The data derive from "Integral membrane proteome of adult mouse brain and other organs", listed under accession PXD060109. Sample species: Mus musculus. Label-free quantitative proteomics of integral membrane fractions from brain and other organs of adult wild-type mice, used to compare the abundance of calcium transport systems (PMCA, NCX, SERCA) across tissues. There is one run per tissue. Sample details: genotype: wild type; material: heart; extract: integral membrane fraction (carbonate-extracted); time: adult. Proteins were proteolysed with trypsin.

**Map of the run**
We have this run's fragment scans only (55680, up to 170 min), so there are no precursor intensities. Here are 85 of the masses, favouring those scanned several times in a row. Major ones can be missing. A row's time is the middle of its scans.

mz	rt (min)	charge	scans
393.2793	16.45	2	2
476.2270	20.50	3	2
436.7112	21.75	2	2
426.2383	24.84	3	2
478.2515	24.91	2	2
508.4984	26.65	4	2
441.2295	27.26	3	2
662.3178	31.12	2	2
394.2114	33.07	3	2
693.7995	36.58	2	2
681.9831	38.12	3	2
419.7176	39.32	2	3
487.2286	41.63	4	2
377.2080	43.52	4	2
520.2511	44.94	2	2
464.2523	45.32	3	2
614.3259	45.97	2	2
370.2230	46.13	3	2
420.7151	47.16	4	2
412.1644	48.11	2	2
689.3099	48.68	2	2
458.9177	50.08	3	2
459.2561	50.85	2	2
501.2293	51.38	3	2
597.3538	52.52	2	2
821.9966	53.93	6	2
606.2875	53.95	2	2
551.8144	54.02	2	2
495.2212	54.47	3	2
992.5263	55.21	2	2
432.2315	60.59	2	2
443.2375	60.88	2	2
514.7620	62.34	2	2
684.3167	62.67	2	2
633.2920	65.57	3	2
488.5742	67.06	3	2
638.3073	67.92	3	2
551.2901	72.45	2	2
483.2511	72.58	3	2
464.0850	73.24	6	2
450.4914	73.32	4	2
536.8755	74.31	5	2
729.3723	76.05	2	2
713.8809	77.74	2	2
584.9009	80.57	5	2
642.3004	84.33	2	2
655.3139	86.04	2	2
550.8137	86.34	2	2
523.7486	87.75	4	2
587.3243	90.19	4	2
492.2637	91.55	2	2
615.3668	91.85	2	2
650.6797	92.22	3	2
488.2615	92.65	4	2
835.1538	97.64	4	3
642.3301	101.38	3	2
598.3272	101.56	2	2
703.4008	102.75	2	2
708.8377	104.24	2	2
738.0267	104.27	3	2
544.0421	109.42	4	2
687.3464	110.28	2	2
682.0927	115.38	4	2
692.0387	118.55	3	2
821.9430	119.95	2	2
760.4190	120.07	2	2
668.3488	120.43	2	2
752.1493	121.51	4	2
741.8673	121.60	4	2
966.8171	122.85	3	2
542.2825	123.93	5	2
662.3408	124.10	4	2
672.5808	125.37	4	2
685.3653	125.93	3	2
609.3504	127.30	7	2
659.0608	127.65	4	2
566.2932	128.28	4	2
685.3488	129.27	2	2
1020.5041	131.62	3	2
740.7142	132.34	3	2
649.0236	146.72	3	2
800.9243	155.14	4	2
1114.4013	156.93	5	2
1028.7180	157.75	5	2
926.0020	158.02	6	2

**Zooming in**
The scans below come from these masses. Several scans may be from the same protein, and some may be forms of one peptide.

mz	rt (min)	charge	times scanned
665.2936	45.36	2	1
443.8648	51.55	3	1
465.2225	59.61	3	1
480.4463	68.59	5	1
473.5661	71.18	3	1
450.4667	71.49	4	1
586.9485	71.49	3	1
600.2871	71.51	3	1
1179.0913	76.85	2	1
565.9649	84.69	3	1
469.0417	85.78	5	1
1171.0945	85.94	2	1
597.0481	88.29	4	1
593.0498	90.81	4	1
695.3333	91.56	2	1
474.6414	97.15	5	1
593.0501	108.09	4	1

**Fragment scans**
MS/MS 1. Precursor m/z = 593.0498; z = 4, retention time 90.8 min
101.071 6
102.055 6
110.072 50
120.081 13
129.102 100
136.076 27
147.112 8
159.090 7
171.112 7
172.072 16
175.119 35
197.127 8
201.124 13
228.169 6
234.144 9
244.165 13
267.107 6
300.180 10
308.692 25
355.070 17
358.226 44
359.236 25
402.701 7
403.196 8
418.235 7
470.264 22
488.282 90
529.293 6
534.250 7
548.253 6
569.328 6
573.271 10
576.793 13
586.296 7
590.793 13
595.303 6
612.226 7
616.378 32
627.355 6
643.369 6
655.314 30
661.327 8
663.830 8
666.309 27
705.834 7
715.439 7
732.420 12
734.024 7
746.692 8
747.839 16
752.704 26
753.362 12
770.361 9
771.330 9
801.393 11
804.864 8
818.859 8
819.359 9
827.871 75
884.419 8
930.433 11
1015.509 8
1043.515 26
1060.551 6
Matched peaks:
175.119,y1 +R
359.236,y3 +AI
488.282,y4 +E
616.378,y5 +K
308.692,y5++
715.439,y6 +V
358.226,y6++
1060.551,y9 +TED
595.303,y10++ +E
663.830,y11++ +H
752.704,y19+++
171.112,b2 +LG
801.393,b7
930.433,b8 +T[Formyl]
1043.515,b9 +L
590.793,b10++ +H
655.314,b11++ +E
705.834,b12++ +T
770.361,b13++ +E
827.871,b14++ +D
470.264,y4-H2O
300.180,y5-NH3++
586.296,y10-H2O++
818.859,b14-H2O++
819.359,b14-NH3++
228.169,internal VK
267.107,internal HE
102.055,imm. E
110.072,imm. H
Call: LGLMRDDT[Formyl]LHETEDVKEAIR 85%

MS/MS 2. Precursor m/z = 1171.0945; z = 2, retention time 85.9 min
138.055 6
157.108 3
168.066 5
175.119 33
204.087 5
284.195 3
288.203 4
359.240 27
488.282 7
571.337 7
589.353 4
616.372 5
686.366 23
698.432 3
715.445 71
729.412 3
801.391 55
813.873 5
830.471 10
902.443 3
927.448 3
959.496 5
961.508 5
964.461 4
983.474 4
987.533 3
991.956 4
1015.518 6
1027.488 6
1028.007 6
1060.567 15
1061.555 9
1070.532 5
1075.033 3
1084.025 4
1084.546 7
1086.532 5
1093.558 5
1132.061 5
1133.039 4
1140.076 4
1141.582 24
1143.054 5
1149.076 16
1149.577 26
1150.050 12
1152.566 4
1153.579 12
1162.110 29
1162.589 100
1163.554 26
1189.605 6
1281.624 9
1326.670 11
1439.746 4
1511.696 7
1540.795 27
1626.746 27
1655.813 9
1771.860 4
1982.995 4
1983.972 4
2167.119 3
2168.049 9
Relative to scan 1, the neutral mass is about 28.00 Da lighter. Recurring here: scan 1's b7, y1, y3, y4, y5, y6 and y9. Moved by the same mass, divided by the ion's charge: scan 1's b8 to 902.443, b9 to 1015.518, b14++ to 813.873.
Matched peaks:
175.119,y1 +R
288.203,y2 +I
359.240,y3 +A
488.282,y4 +E
616.372,y5 +K
715.445,y6 +V
830.471,y7 +D
1060.567,y9 +TE
1189.605,y10 +E
1326.670,y11 +H
1439.746,y12 +L
1540.795,y13 +T
1655.813,y14 +D
284.195,b3 +LGL
571.337,b5 +MR
686.366,b6 +D
801.391,b7 +D
902.443,b8 +T
1015.518,b9 +L
1152.566,b10 +H
1281.624,b11 +E
1511.696,b13 +TE
1626.746,b14 +D
813.873,b14++
927.448,b16++ +VK
1027.488,b18++ +EA
1084.025,b19++ +I
157.108,y1-H2O
983.474,b17-NH3++
1075.033,b19-H2O++
987.533,a9
1162.589,precursor-NH3++
Call: LGLMRDDTLHETEDVKEAIR 99%

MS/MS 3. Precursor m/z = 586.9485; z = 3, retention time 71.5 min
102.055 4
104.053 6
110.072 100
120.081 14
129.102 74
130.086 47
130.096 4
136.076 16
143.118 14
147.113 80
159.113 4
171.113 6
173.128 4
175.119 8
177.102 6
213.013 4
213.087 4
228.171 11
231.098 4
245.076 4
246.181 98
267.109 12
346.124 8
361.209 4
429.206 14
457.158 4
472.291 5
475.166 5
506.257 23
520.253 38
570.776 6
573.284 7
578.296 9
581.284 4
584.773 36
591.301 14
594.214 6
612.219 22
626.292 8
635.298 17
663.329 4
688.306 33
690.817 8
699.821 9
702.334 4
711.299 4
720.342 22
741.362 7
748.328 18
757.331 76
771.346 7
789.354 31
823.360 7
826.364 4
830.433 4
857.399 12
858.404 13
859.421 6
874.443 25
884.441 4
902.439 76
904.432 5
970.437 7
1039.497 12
Matched peaks:
147.113,y1 +K
246.181,y2 +V
361.209,y3 +D
591.301,y5 +TE
720.342,y6 +E
857.399,y7 +H
429.206,y7++
171.113,b2 +GL
573.284,b5 +MRD
688.306,b6 +D
789.354,b7 +T
902.439,b8 +L
1039.497,b9 +H
520.253,b9++
584.773,b10++ +E
635.298,b11++ +T
699.821,b12++ +E
757.331,b13++ +D
129.102,y1-H2O
130.086,y1-NH3
228.171,y2-H2O
702.334,y6-H2O
771.346,b7-H2O
626.292,b11-H2O++
690.817,b12-H2O++
748.328,b13-H2O++
143.118,a2
874.443,a8
213.087,internal ET-H2O
231.098,internal ET
245.076,internal ED
267.109,internal HE
346.124,internal TED
475.166,internal ETED
102.055,imm. E
104.053,imm. M
110.072,imm. H
858.404,y7 isotope
Call: GLMRDDTLHETEDVK 99%

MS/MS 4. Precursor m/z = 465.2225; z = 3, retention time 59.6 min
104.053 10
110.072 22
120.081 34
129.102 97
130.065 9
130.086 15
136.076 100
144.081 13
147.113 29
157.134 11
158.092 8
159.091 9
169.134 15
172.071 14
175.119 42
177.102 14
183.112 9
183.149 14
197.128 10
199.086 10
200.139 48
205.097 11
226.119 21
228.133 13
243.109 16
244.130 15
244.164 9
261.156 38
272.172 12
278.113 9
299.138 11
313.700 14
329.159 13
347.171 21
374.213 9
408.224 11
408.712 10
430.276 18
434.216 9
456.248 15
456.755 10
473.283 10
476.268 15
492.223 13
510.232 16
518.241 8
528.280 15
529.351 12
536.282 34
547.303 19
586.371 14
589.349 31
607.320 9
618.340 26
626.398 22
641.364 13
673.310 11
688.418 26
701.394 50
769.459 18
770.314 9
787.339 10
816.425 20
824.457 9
Matched peaks:
147.113,y1 +K
261.156,y2 +N
408.224,y3 +F
536.282,y5 +AG
607.320,y6 +A
347.171,b2 +KW[Dioxidation]
510.232,b3 +Y
787.339,b5 +YN
129.102,y1-H2O
130.086,y1-NH3
244.130,y2-NH3
329.159,b2-H2O
492.223,b3-H2O
770.314,b5-NH3
120.081,imm. F
136.076,imm. Y
159.091,imm. W
Call: KW[Dioxidation]YYNAAGFNK 90%

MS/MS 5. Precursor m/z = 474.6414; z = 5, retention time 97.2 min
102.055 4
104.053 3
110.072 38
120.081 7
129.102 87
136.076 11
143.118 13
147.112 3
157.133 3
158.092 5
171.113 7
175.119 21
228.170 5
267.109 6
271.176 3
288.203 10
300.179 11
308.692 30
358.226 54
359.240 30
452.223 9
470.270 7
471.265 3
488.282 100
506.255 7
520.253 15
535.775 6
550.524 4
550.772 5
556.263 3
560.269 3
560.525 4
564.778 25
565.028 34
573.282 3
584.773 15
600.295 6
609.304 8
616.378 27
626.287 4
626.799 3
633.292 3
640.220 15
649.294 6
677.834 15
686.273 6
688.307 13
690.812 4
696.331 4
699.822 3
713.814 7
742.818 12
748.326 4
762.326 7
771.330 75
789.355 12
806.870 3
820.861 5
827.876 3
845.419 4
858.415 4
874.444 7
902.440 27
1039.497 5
Same neutral mass as scan 1, at another charge, but 6 min later. A modification may sit on another residue here, which would move the fragments between the two sites. The peaks in common include that scan's b2, b14++, y1, y3, y4, y5, y5++ and y6++.
Matched peaks:
175.119,y1 +R
288.203,y2 +I
359.240,y3 +A
488.282,y4 +E
616.378,y5 +K
308.692,y5++
358.226,y6++ +V
609.304,y10++
677.834,y11++ +H
452.223,y11+++
171.113,b2 +LG
902.440,b8
827.876,b14++
158.092,y1-NH3
271.176,y2-NH3
470.270,y4-H2O
300.179,y5-NH3++
535.775,y9-H2O++
143.118,a2
874.444,a8
228.170,internal VK
267.109,internal HE
102.055,imm. E
104.053,imm. M
110.072,imm. H
Call: LGLMRDDTLHET[Formyl]EDVKEAIR 85%

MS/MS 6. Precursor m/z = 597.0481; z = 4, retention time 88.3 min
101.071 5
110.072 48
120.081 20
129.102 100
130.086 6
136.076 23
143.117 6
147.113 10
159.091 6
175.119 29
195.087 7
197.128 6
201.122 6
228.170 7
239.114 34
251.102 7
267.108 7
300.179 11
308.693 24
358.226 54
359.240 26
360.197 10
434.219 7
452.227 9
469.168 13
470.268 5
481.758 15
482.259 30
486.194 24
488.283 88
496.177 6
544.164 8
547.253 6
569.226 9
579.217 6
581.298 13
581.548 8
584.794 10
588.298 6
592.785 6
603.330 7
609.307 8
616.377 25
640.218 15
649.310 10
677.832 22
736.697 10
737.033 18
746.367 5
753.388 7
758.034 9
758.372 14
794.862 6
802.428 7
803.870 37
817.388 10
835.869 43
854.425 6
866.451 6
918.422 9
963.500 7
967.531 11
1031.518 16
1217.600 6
Relative to scan 5, this peptide measures about 15.99 Da heavier. Recurring here: scan 5's y3, y4, y5, y5++, y6++, y10++, y11++ and y11+++. Moved by the same mass, divided by the ion's charge: scan 5's b14++ to 835.869.
Matched peaks:
175.119,y1 +R
359.240,y3 +AI
488.283,y4 +E
616.377,y5 +K
308.693,y5++
358.226,y6++ +V
1217.600,y10
609.307,y10++
677.832,y11++ +H
452.227,y11+++
758.034,y19+++
817.388,b7
1031.518,b9 +TL
584.794,b10++ +H
649.310,b11++ +E
835.869,b14++ +T[Formyl]ED
470.268,y4-H2O
300.179,y5-NH3++
753.388,b7-CH4SO
143.117,a2
592.785,precursor-NH3++++
228.170,internal VK
239.114,internal HE-CO
267.108,internal HE
110.072,imm. H
758.372,y19+++ isotope
Call: LGLM[Oxidation]RDDTLHET[Formyl]EDVKEAIR 85%

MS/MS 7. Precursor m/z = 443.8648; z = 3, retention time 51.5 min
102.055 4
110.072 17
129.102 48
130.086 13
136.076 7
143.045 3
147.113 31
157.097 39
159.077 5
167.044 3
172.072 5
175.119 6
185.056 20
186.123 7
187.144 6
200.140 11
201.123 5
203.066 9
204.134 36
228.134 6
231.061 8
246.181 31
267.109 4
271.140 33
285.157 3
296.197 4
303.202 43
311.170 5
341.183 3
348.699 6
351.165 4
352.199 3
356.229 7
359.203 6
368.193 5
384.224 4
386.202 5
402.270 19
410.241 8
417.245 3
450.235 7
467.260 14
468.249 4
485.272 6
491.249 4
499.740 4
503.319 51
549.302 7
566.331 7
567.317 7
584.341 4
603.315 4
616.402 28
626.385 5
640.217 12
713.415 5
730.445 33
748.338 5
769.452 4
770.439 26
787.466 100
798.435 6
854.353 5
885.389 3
Matched peaks:
147.113,y1 +K
246.181,y2 +V
748.338,y6
885.389,y7 +H
499.740,y8++ +L
231.061,b2 +DD
129.102,y1-H2O
130.086,y1-NH3
203.066,a2
102.055,imm. E
110.072,imm. H
Call: DDTLHET[Formyl]EDVK 35%

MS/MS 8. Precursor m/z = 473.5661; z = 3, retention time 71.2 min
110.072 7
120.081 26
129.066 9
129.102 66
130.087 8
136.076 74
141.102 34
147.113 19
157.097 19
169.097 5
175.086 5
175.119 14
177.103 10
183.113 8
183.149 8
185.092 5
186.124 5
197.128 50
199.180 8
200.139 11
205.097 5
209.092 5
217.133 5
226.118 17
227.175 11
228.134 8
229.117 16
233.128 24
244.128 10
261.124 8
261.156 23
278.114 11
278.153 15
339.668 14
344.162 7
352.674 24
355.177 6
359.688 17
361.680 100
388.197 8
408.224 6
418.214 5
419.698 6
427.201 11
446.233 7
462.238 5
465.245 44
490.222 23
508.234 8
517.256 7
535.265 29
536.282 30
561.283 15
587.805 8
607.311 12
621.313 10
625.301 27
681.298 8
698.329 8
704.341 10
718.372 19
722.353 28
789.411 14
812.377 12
Relative to scan 4, this peptide measures about 25.03 Da heavier. The peaks in common include that scan's y1, y2, y3 and y5. Moved by the same mass: that scan's b3 to 535.265, b5 to 812.377.
Matched peaks:
147.113,y1 +K
261.156,y2 +N
408.224,y3 +F
465.245,y4 +G
233.128,y4++
536.282,y5 +A
535.265,b3 +K[Carbamidomethyl]WY
698.329,b4 +Y
812.377,b5 +N
129.102,y1-H2O
130.087,y1-NH3
244.128,y2-NH3
704.341,y7-NH3
352.674,y7-NH3++
355.177,b2-NH3
517.256,b3-H2O
681.298,b4-NH3
120.081,imm. F
136.076,imm. Y
Call: K[Carbamidomethyl]WYYNAAGFNK 60%; [Carbamidomethyl]-KWYYNAAGFNK 30%

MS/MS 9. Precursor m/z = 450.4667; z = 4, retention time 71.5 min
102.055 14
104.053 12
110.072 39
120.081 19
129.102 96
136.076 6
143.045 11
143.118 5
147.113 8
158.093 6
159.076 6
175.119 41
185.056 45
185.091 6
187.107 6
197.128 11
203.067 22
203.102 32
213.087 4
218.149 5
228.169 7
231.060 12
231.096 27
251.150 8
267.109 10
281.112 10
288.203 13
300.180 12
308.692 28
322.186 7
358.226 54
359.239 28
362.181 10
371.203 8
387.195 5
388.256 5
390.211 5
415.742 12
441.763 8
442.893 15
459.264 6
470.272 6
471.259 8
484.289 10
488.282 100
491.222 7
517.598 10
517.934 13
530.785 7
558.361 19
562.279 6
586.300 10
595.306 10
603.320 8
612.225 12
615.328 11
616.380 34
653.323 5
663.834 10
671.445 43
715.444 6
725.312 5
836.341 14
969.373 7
Relative to scan 1, this peptide measures about 570.33 Da lighter. The peaks in common include scan 1's y3, y4, y5, y5++, y6, y6++, y10++ and y11++. Shifted by that mass: scan 1's b7 to 231.060 (b2 here).
Matched peaks:
175.119,y1 +R
288.203,y2 +I
359.239,y3 +A
488.282,y4 +E
616.380,y5 +K
308.692,y5++
715.444,y6 +V
358.226,y6++
415.742,y7++ +D
530.785,y9++ +TE
595.306,y10++ +E
663.834,y11++ +H
442.893,y11+++
231.060,b2 +DD
969.373,b8
158.093,y1-NH3
470.272,y4-H2O
471.259,y4-NH3
300.180,y5-NH3++
586.300,y10-H2O++
203.067,a2
203.102,internal ET-CO
213.087,internal ET-H2O
228.169,internal VK
231.096,internal ET
251.150,internal LH
267.109,internal HE
102.055,imm. E
110.072,imm. H
Call: DDT[Formyl]LHETEDVKEAIR 65%; [Formyl]-DDTLHETEDVKEAIR 20%

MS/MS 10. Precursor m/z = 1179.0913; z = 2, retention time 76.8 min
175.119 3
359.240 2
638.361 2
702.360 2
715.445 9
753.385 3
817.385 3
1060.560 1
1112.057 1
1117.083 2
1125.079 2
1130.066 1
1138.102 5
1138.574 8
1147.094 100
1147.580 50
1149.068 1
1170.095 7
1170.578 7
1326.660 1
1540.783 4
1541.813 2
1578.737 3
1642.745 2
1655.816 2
Against scan 2, this peptide measures about 15.99 Da heavier. The peaks in common include scan 2's y1, y3, y6, y9, y11, y13 and y14. Shifted by that mass: that scan's b6 to 702.360, b7 to 817.385, b14 to 1642.745.
Matched peaks:
175.119,y1 +R
359.240,y3 +AI
715.445,y6 +VKE
1060.560,y9 +TED
1326.660,y11 +HE
1540.783,y13 +TL
1655.816,y14 +D
702.360,b6
817.385,b7 +D
1642.745,b14
638.361,b6-CH4SO
753.385,b7-CH4SO
1578.737,b14-CH4SO
1147.094,precursor-CH4SO++
1170.095,precursor-H2O++
1170.578,precursor-NH3++
Call: LGLM[Oxidation]RDDTLHETEDVKEAIR 90%

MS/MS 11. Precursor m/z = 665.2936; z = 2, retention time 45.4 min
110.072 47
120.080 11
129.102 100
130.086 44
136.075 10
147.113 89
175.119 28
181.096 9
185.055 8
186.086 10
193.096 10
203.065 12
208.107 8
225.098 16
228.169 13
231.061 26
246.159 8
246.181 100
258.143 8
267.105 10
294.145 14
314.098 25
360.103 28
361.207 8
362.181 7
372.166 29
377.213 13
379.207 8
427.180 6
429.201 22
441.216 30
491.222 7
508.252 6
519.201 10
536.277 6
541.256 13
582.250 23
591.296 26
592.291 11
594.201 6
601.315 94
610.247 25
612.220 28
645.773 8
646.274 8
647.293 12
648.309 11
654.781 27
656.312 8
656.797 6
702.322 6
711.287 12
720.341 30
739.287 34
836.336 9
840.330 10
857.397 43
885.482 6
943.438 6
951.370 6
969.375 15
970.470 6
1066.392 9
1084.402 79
Against scan 3, the neutral mass is about 429.25 Da lighter. The peaks in common include that scan's y1, y2, y3, y5, y6, y7 and y7++. Shifted by that mass: scan 3's b7 to 360.103 (b3 here), b9 to 610.247 (b5 here).
Matched peaks:
147.113,y1 +K
246.181,y2 +V
361.207,y3 +D
591.296,y5 +TE
720.341,y6 +E
857.397,y7 +H
429.201,y7++
970.470,y8 +L
231.061,b2 +DD
360.103,b3 +T[Formyl]
610.247,b5 +LH
739.287,b6 +E
840.330,b7 +T
969.375,b8 +E
1084.402,b9 +D
129.102,y1-H2O
130.086,y1-NH3
228.169,y2-H2O
702.322,y6-H2O
541.256,y9-H2O++
951.370,b8-H2O
1066.392,b9-H2O
203.065,a2
582.250,a5
267.105,internal HE
110.072,imm. H
Call: DDT[Formyl]LHETEDVK 60%; [Formyl]-DDTLHETEDVK 30%

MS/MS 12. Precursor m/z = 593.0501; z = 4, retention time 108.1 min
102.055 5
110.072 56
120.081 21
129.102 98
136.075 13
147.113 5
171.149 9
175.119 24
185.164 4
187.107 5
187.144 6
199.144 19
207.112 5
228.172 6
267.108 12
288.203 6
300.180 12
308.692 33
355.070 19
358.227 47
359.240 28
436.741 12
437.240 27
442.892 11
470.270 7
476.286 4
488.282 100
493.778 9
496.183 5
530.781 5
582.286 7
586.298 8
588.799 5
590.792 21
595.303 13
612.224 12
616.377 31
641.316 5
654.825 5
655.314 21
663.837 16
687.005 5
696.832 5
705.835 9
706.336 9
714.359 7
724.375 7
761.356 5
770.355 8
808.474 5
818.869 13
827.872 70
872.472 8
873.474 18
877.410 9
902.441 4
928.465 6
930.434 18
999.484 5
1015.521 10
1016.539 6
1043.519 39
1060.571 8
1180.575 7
Same neutral mass as scan 5, in a different charge state, but 11 min later. A modification may sit on another residue here, which would move the fragments between the two sites. The peaks in common include that scan's b14++, y1, y2, y3, y4, y5, y5++ and y6++.
Matched peaks:
175.119,y1 +R
288.203,y2 +I
359.240,y3 +A
488.282,y4 +E
616.377,y5 +K
308.692,y5++
358.227,y6++ +V
1060.571,y9 +TED
530.781,y9++
595.303,y10++ +E
663.837,y11++ +H
442.892,y11+++
714.359,b6
930.434,b8 +DT
1043.519,b9 +L
1180.575,b10 +H
590.792,b10++
655.314,b11++ +E
705.835,b12++ +T
770.355,b13++ +E
827.872,b14++ +D
877.410,b15++ +V
470.270,y4-H2O
300.180,y5-NH3++
586.298,y10-H2O++
654.825,y11-H2O++
696.832,b12-H2O++
761.356,b13-H2O++
818.869,b14-H2O++
902.441,a8
1015.521,a9
588.799,precursor-NH3++++
228.172,internal VK
267.108,internal HE
102.055,imm. E
110.072,imm. H
706.336,b12++ isotope
Call: [Formyl]-LGLMRDDTLHETEDVKEAIR 85%

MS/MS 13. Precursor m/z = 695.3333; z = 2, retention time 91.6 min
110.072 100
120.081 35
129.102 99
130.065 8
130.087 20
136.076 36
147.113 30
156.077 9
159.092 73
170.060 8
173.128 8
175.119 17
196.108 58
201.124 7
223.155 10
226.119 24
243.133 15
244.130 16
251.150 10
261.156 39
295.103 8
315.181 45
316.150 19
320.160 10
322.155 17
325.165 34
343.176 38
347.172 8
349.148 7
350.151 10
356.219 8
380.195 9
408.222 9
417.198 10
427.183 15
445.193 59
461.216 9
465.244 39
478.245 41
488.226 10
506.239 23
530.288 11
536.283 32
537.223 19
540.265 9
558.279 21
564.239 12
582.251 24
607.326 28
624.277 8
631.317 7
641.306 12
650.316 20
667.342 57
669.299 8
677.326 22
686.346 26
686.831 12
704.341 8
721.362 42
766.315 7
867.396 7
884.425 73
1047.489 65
Relative to scan 4, this peptide measures about 3.99 Da lighter. Recurring here: that scan's y1, y2, y3, y5 and y6. Shifted by that mass: scan 4's b2 to 343.176, b3 to 506.239.
Matched peaks:
147.113,y1 +K
261.156,y2 +N
408.222,y3 +F
465.244,y4 +G
536.283,y5 +A
607.326,y6 +A
721.362,y7 +N
884.425,y8 +Y
1047.489,y9 +Y
343.176,b2 +[Formyl]-KW
506.239,b3 +Y
669.299,b4 +Y
130.087,y1-NH3
244.130,y2-NH3
704.341,y7-NH3
867.396,y8-NH3
325.165,b2-H2O
488.226,b3-H2O
766.315,b5-NH3
129.102,a1
315.181,a2
478.245,a3
641.306,a4
322.155,internal WY-CO
347.172,internal AAGF
349.148,internal YNA
350.151,internal WY
120.081,imm. F
136.076,imm. Y
159.092,imm. W
Call: [Formyl]-KWYYNAAGFNK 60%; K[Formyl]WYYNAAGFNK 25%

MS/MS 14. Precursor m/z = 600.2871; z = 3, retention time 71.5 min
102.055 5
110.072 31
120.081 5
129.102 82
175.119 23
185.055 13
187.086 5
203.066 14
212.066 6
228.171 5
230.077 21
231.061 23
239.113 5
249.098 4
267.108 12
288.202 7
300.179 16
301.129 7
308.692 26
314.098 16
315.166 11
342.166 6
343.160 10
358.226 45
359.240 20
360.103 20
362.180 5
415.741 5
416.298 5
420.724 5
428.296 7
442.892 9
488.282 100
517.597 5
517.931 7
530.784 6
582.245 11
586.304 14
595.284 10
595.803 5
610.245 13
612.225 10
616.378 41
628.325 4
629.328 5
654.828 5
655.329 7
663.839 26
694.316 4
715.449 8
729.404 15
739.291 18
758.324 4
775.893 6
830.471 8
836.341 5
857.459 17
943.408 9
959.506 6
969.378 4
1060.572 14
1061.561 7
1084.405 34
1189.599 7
Matched peaks:
175.119,y1 +R
288.202,y2 +I
359.240,y3 +A
488.282,y4 +E
616.378,y5 +K
308.692,y5++
715.449,y6 +V
358.226,y6++
830.471,y7 +D
415.741,y7++
959.506,y8 +E
1060.572,y9 +T
530.784,y9++
1189.599,y10 +E
663.839,y11++ +H
231.061,b2 +DD
360.103,b3 +T[Formyl]
610.245,b5 +LH
739.291,b6 +E
969.378,b8 +TE
1084.405,b9 +D
300.179,y5-NH3++
586.304,y10-H2O++
654.828,y11-H2O++
655.329,y11-NH3++
775.893,y13-H2O++
203.066,a2
228.171,internal VK
239.113,internal HE-CO
249.098,internal HE-H2O
267.108,internal HE
102.055,imm. E
110.072,imm. H
Call: DDT[Formyl]LHETEDVKEAIR 45%; [Formyl]-DDTLHETEDVKEAIR 40%

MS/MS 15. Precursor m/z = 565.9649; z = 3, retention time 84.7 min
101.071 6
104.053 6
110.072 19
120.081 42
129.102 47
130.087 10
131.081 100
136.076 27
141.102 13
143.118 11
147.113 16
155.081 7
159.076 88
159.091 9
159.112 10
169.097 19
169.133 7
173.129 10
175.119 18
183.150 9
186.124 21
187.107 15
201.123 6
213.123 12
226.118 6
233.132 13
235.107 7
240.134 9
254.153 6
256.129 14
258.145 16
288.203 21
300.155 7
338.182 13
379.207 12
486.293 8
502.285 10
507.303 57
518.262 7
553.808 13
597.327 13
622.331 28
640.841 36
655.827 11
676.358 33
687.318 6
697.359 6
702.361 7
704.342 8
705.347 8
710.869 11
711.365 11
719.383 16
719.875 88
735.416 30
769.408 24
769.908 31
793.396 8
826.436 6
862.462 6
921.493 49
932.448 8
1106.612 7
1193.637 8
Matched peaks:
147.113,y1 +K
507.303,y4 +GFR
254.153,y4++
622.331,y5 +D
735.416,y6 +L
921.493,y7 +W
1106.612,y8 +K[Carbamidomethyl]
553.808,y8++
1193.637,y9 +S
597.327,y9++
640.841,y10++ +S
676.358,y11++ +A
719.875,y12++ +S
769.408,y13++ +V
159.076,b2 +SA
258.145,b3 +V
129.102,y1-H2O
130.087,y1-NH3
710.869,y12-H2O++
711.365,y12-NH3++
240.134,b3-H2O
131.081,a2
159.112,internal VS-CO
169.097,internal VS-H2O
187.107,internal VS
120.081,imm. F
159.091,imm. W
769.908,y13++ isotope
Call: SAVSASSK[Carbamidomethyl]WLDGFRK 90%

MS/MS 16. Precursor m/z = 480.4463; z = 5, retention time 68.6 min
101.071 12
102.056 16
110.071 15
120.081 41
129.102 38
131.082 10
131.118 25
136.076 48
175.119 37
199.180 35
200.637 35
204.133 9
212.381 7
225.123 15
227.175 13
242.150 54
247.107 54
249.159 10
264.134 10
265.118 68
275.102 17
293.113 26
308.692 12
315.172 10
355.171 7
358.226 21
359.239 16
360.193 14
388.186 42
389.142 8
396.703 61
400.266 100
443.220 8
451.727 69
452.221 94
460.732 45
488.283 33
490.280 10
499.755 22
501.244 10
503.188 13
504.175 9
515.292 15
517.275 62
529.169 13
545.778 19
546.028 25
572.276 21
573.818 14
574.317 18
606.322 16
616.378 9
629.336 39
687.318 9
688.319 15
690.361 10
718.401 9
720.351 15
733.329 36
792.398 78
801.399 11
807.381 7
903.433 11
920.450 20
Matched peaks: none made
Call: not identified

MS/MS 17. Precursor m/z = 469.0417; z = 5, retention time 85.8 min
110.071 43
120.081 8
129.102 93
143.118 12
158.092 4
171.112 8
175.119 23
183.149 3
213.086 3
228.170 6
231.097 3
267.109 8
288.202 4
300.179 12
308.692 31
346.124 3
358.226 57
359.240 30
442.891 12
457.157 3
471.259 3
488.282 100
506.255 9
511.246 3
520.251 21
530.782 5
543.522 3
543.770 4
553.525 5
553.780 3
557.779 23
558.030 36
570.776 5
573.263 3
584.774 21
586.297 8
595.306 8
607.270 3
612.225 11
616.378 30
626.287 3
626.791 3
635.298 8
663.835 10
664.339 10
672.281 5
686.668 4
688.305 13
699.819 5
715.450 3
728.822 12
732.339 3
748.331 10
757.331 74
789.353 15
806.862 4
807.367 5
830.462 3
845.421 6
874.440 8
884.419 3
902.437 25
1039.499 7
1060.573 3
Same neutral mass as scan 2, at another charge and at about the same time. Shared peaks include scan 2's b8, y1, y2, y3, y4, y5 and y6.
Matched peaks:
175.119,y1 +R
288.202,y2 +I
359.240,y3 +A
488.282,y4 +E
616.378,y5 +K
308.692,y5++
715.450,y6 +V
358.226,y6++
530.782,y9++ +TED
595.306,y10++ +E
663.835,y11++ +H
442.891,y11+++
686.668,y17+++
171.112,b2 +LG
902.437,b8
158.092,y1-NH3
471.259,y4-NH3
300.179,y5-NH3++
586.297,y10-H2O++
143.118,a2
874.440,a8
213.086,internal ET-H2O
228.170,internal VK
231.097,internal ET
267.109,internal HE
346.124,internal TED
110.071,imm. H
664.339,y11++ isotope
Call: LGLMRDDTLHETEDVKEAIR 99%

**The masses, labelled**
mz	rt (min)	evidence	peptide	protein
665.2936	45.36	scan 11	DDT[Formyl]LHETEDVK (site uncertain)	Uqcrb
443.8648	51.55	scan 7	DDTLHET[Formyl]EDVK (only a guess)	Uqcrb, if the peptide is right
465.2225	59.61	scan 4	KW[Dioxidation]YYNAAGFNK	Uqcrb
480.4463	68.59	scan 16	unknown	-
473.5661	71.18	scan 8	K[Carbamidomethyl]WYYNAAGFNK (site uncertain)	Uqcrb
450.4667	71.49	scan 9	DDT[Formyl]LHETEDVKEAIR (site uncertain)	Uqcrb
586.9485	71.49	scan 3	GLMRDDTLHETEDVK	Uqcrb
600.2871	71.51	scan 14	DDT[Formyl]LHETEDVKEAIR (site uncertain)	Uqcrb
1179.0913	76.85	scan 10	LGLM[Oxidation]RDDTLHETEDVKEAIR	Uqcrb
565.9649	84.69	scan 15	SAVSASSK[Carbamidomethyl]WLDGFRK	Uqcrb
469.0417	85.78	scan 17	LGLMRDDTLHETEDVKEAIR	Uqcrb
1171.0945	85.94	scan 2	LGLMRDDTLHETEDVKEAIR	Uqcrb
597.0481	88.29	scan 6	LGLM[Oxidation]RDDTLHET[Formyl]EDVKEAIR	Uqcrb
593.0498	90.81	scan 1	LGLMRDDT[Formyl]LHETEDVKEAIR	Uqcrb
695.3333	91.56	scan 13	[Formyl]-KWYYNAAGFNK (site uncertain)	Uqcrb
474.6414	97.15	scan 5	LGLMRDDTLHET[Formyl]EDVKEAIR	Uqcrb
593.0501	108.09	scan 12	[Formyl]-LGLMRDDTLHETEDVKEAIR	Uqcrb

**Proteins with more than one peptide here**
- Scans 1, 2, 3, 4, 5, 6, 8, 9, 10, 11, 12, 13, 14, 15 and 17: 6 peptides of Cytochrome b-c1 complex subunit 7 (Uqcrb, Q9D855). These scans cover residues 5-49 of its 111 residues. Scan 7 may belong here too.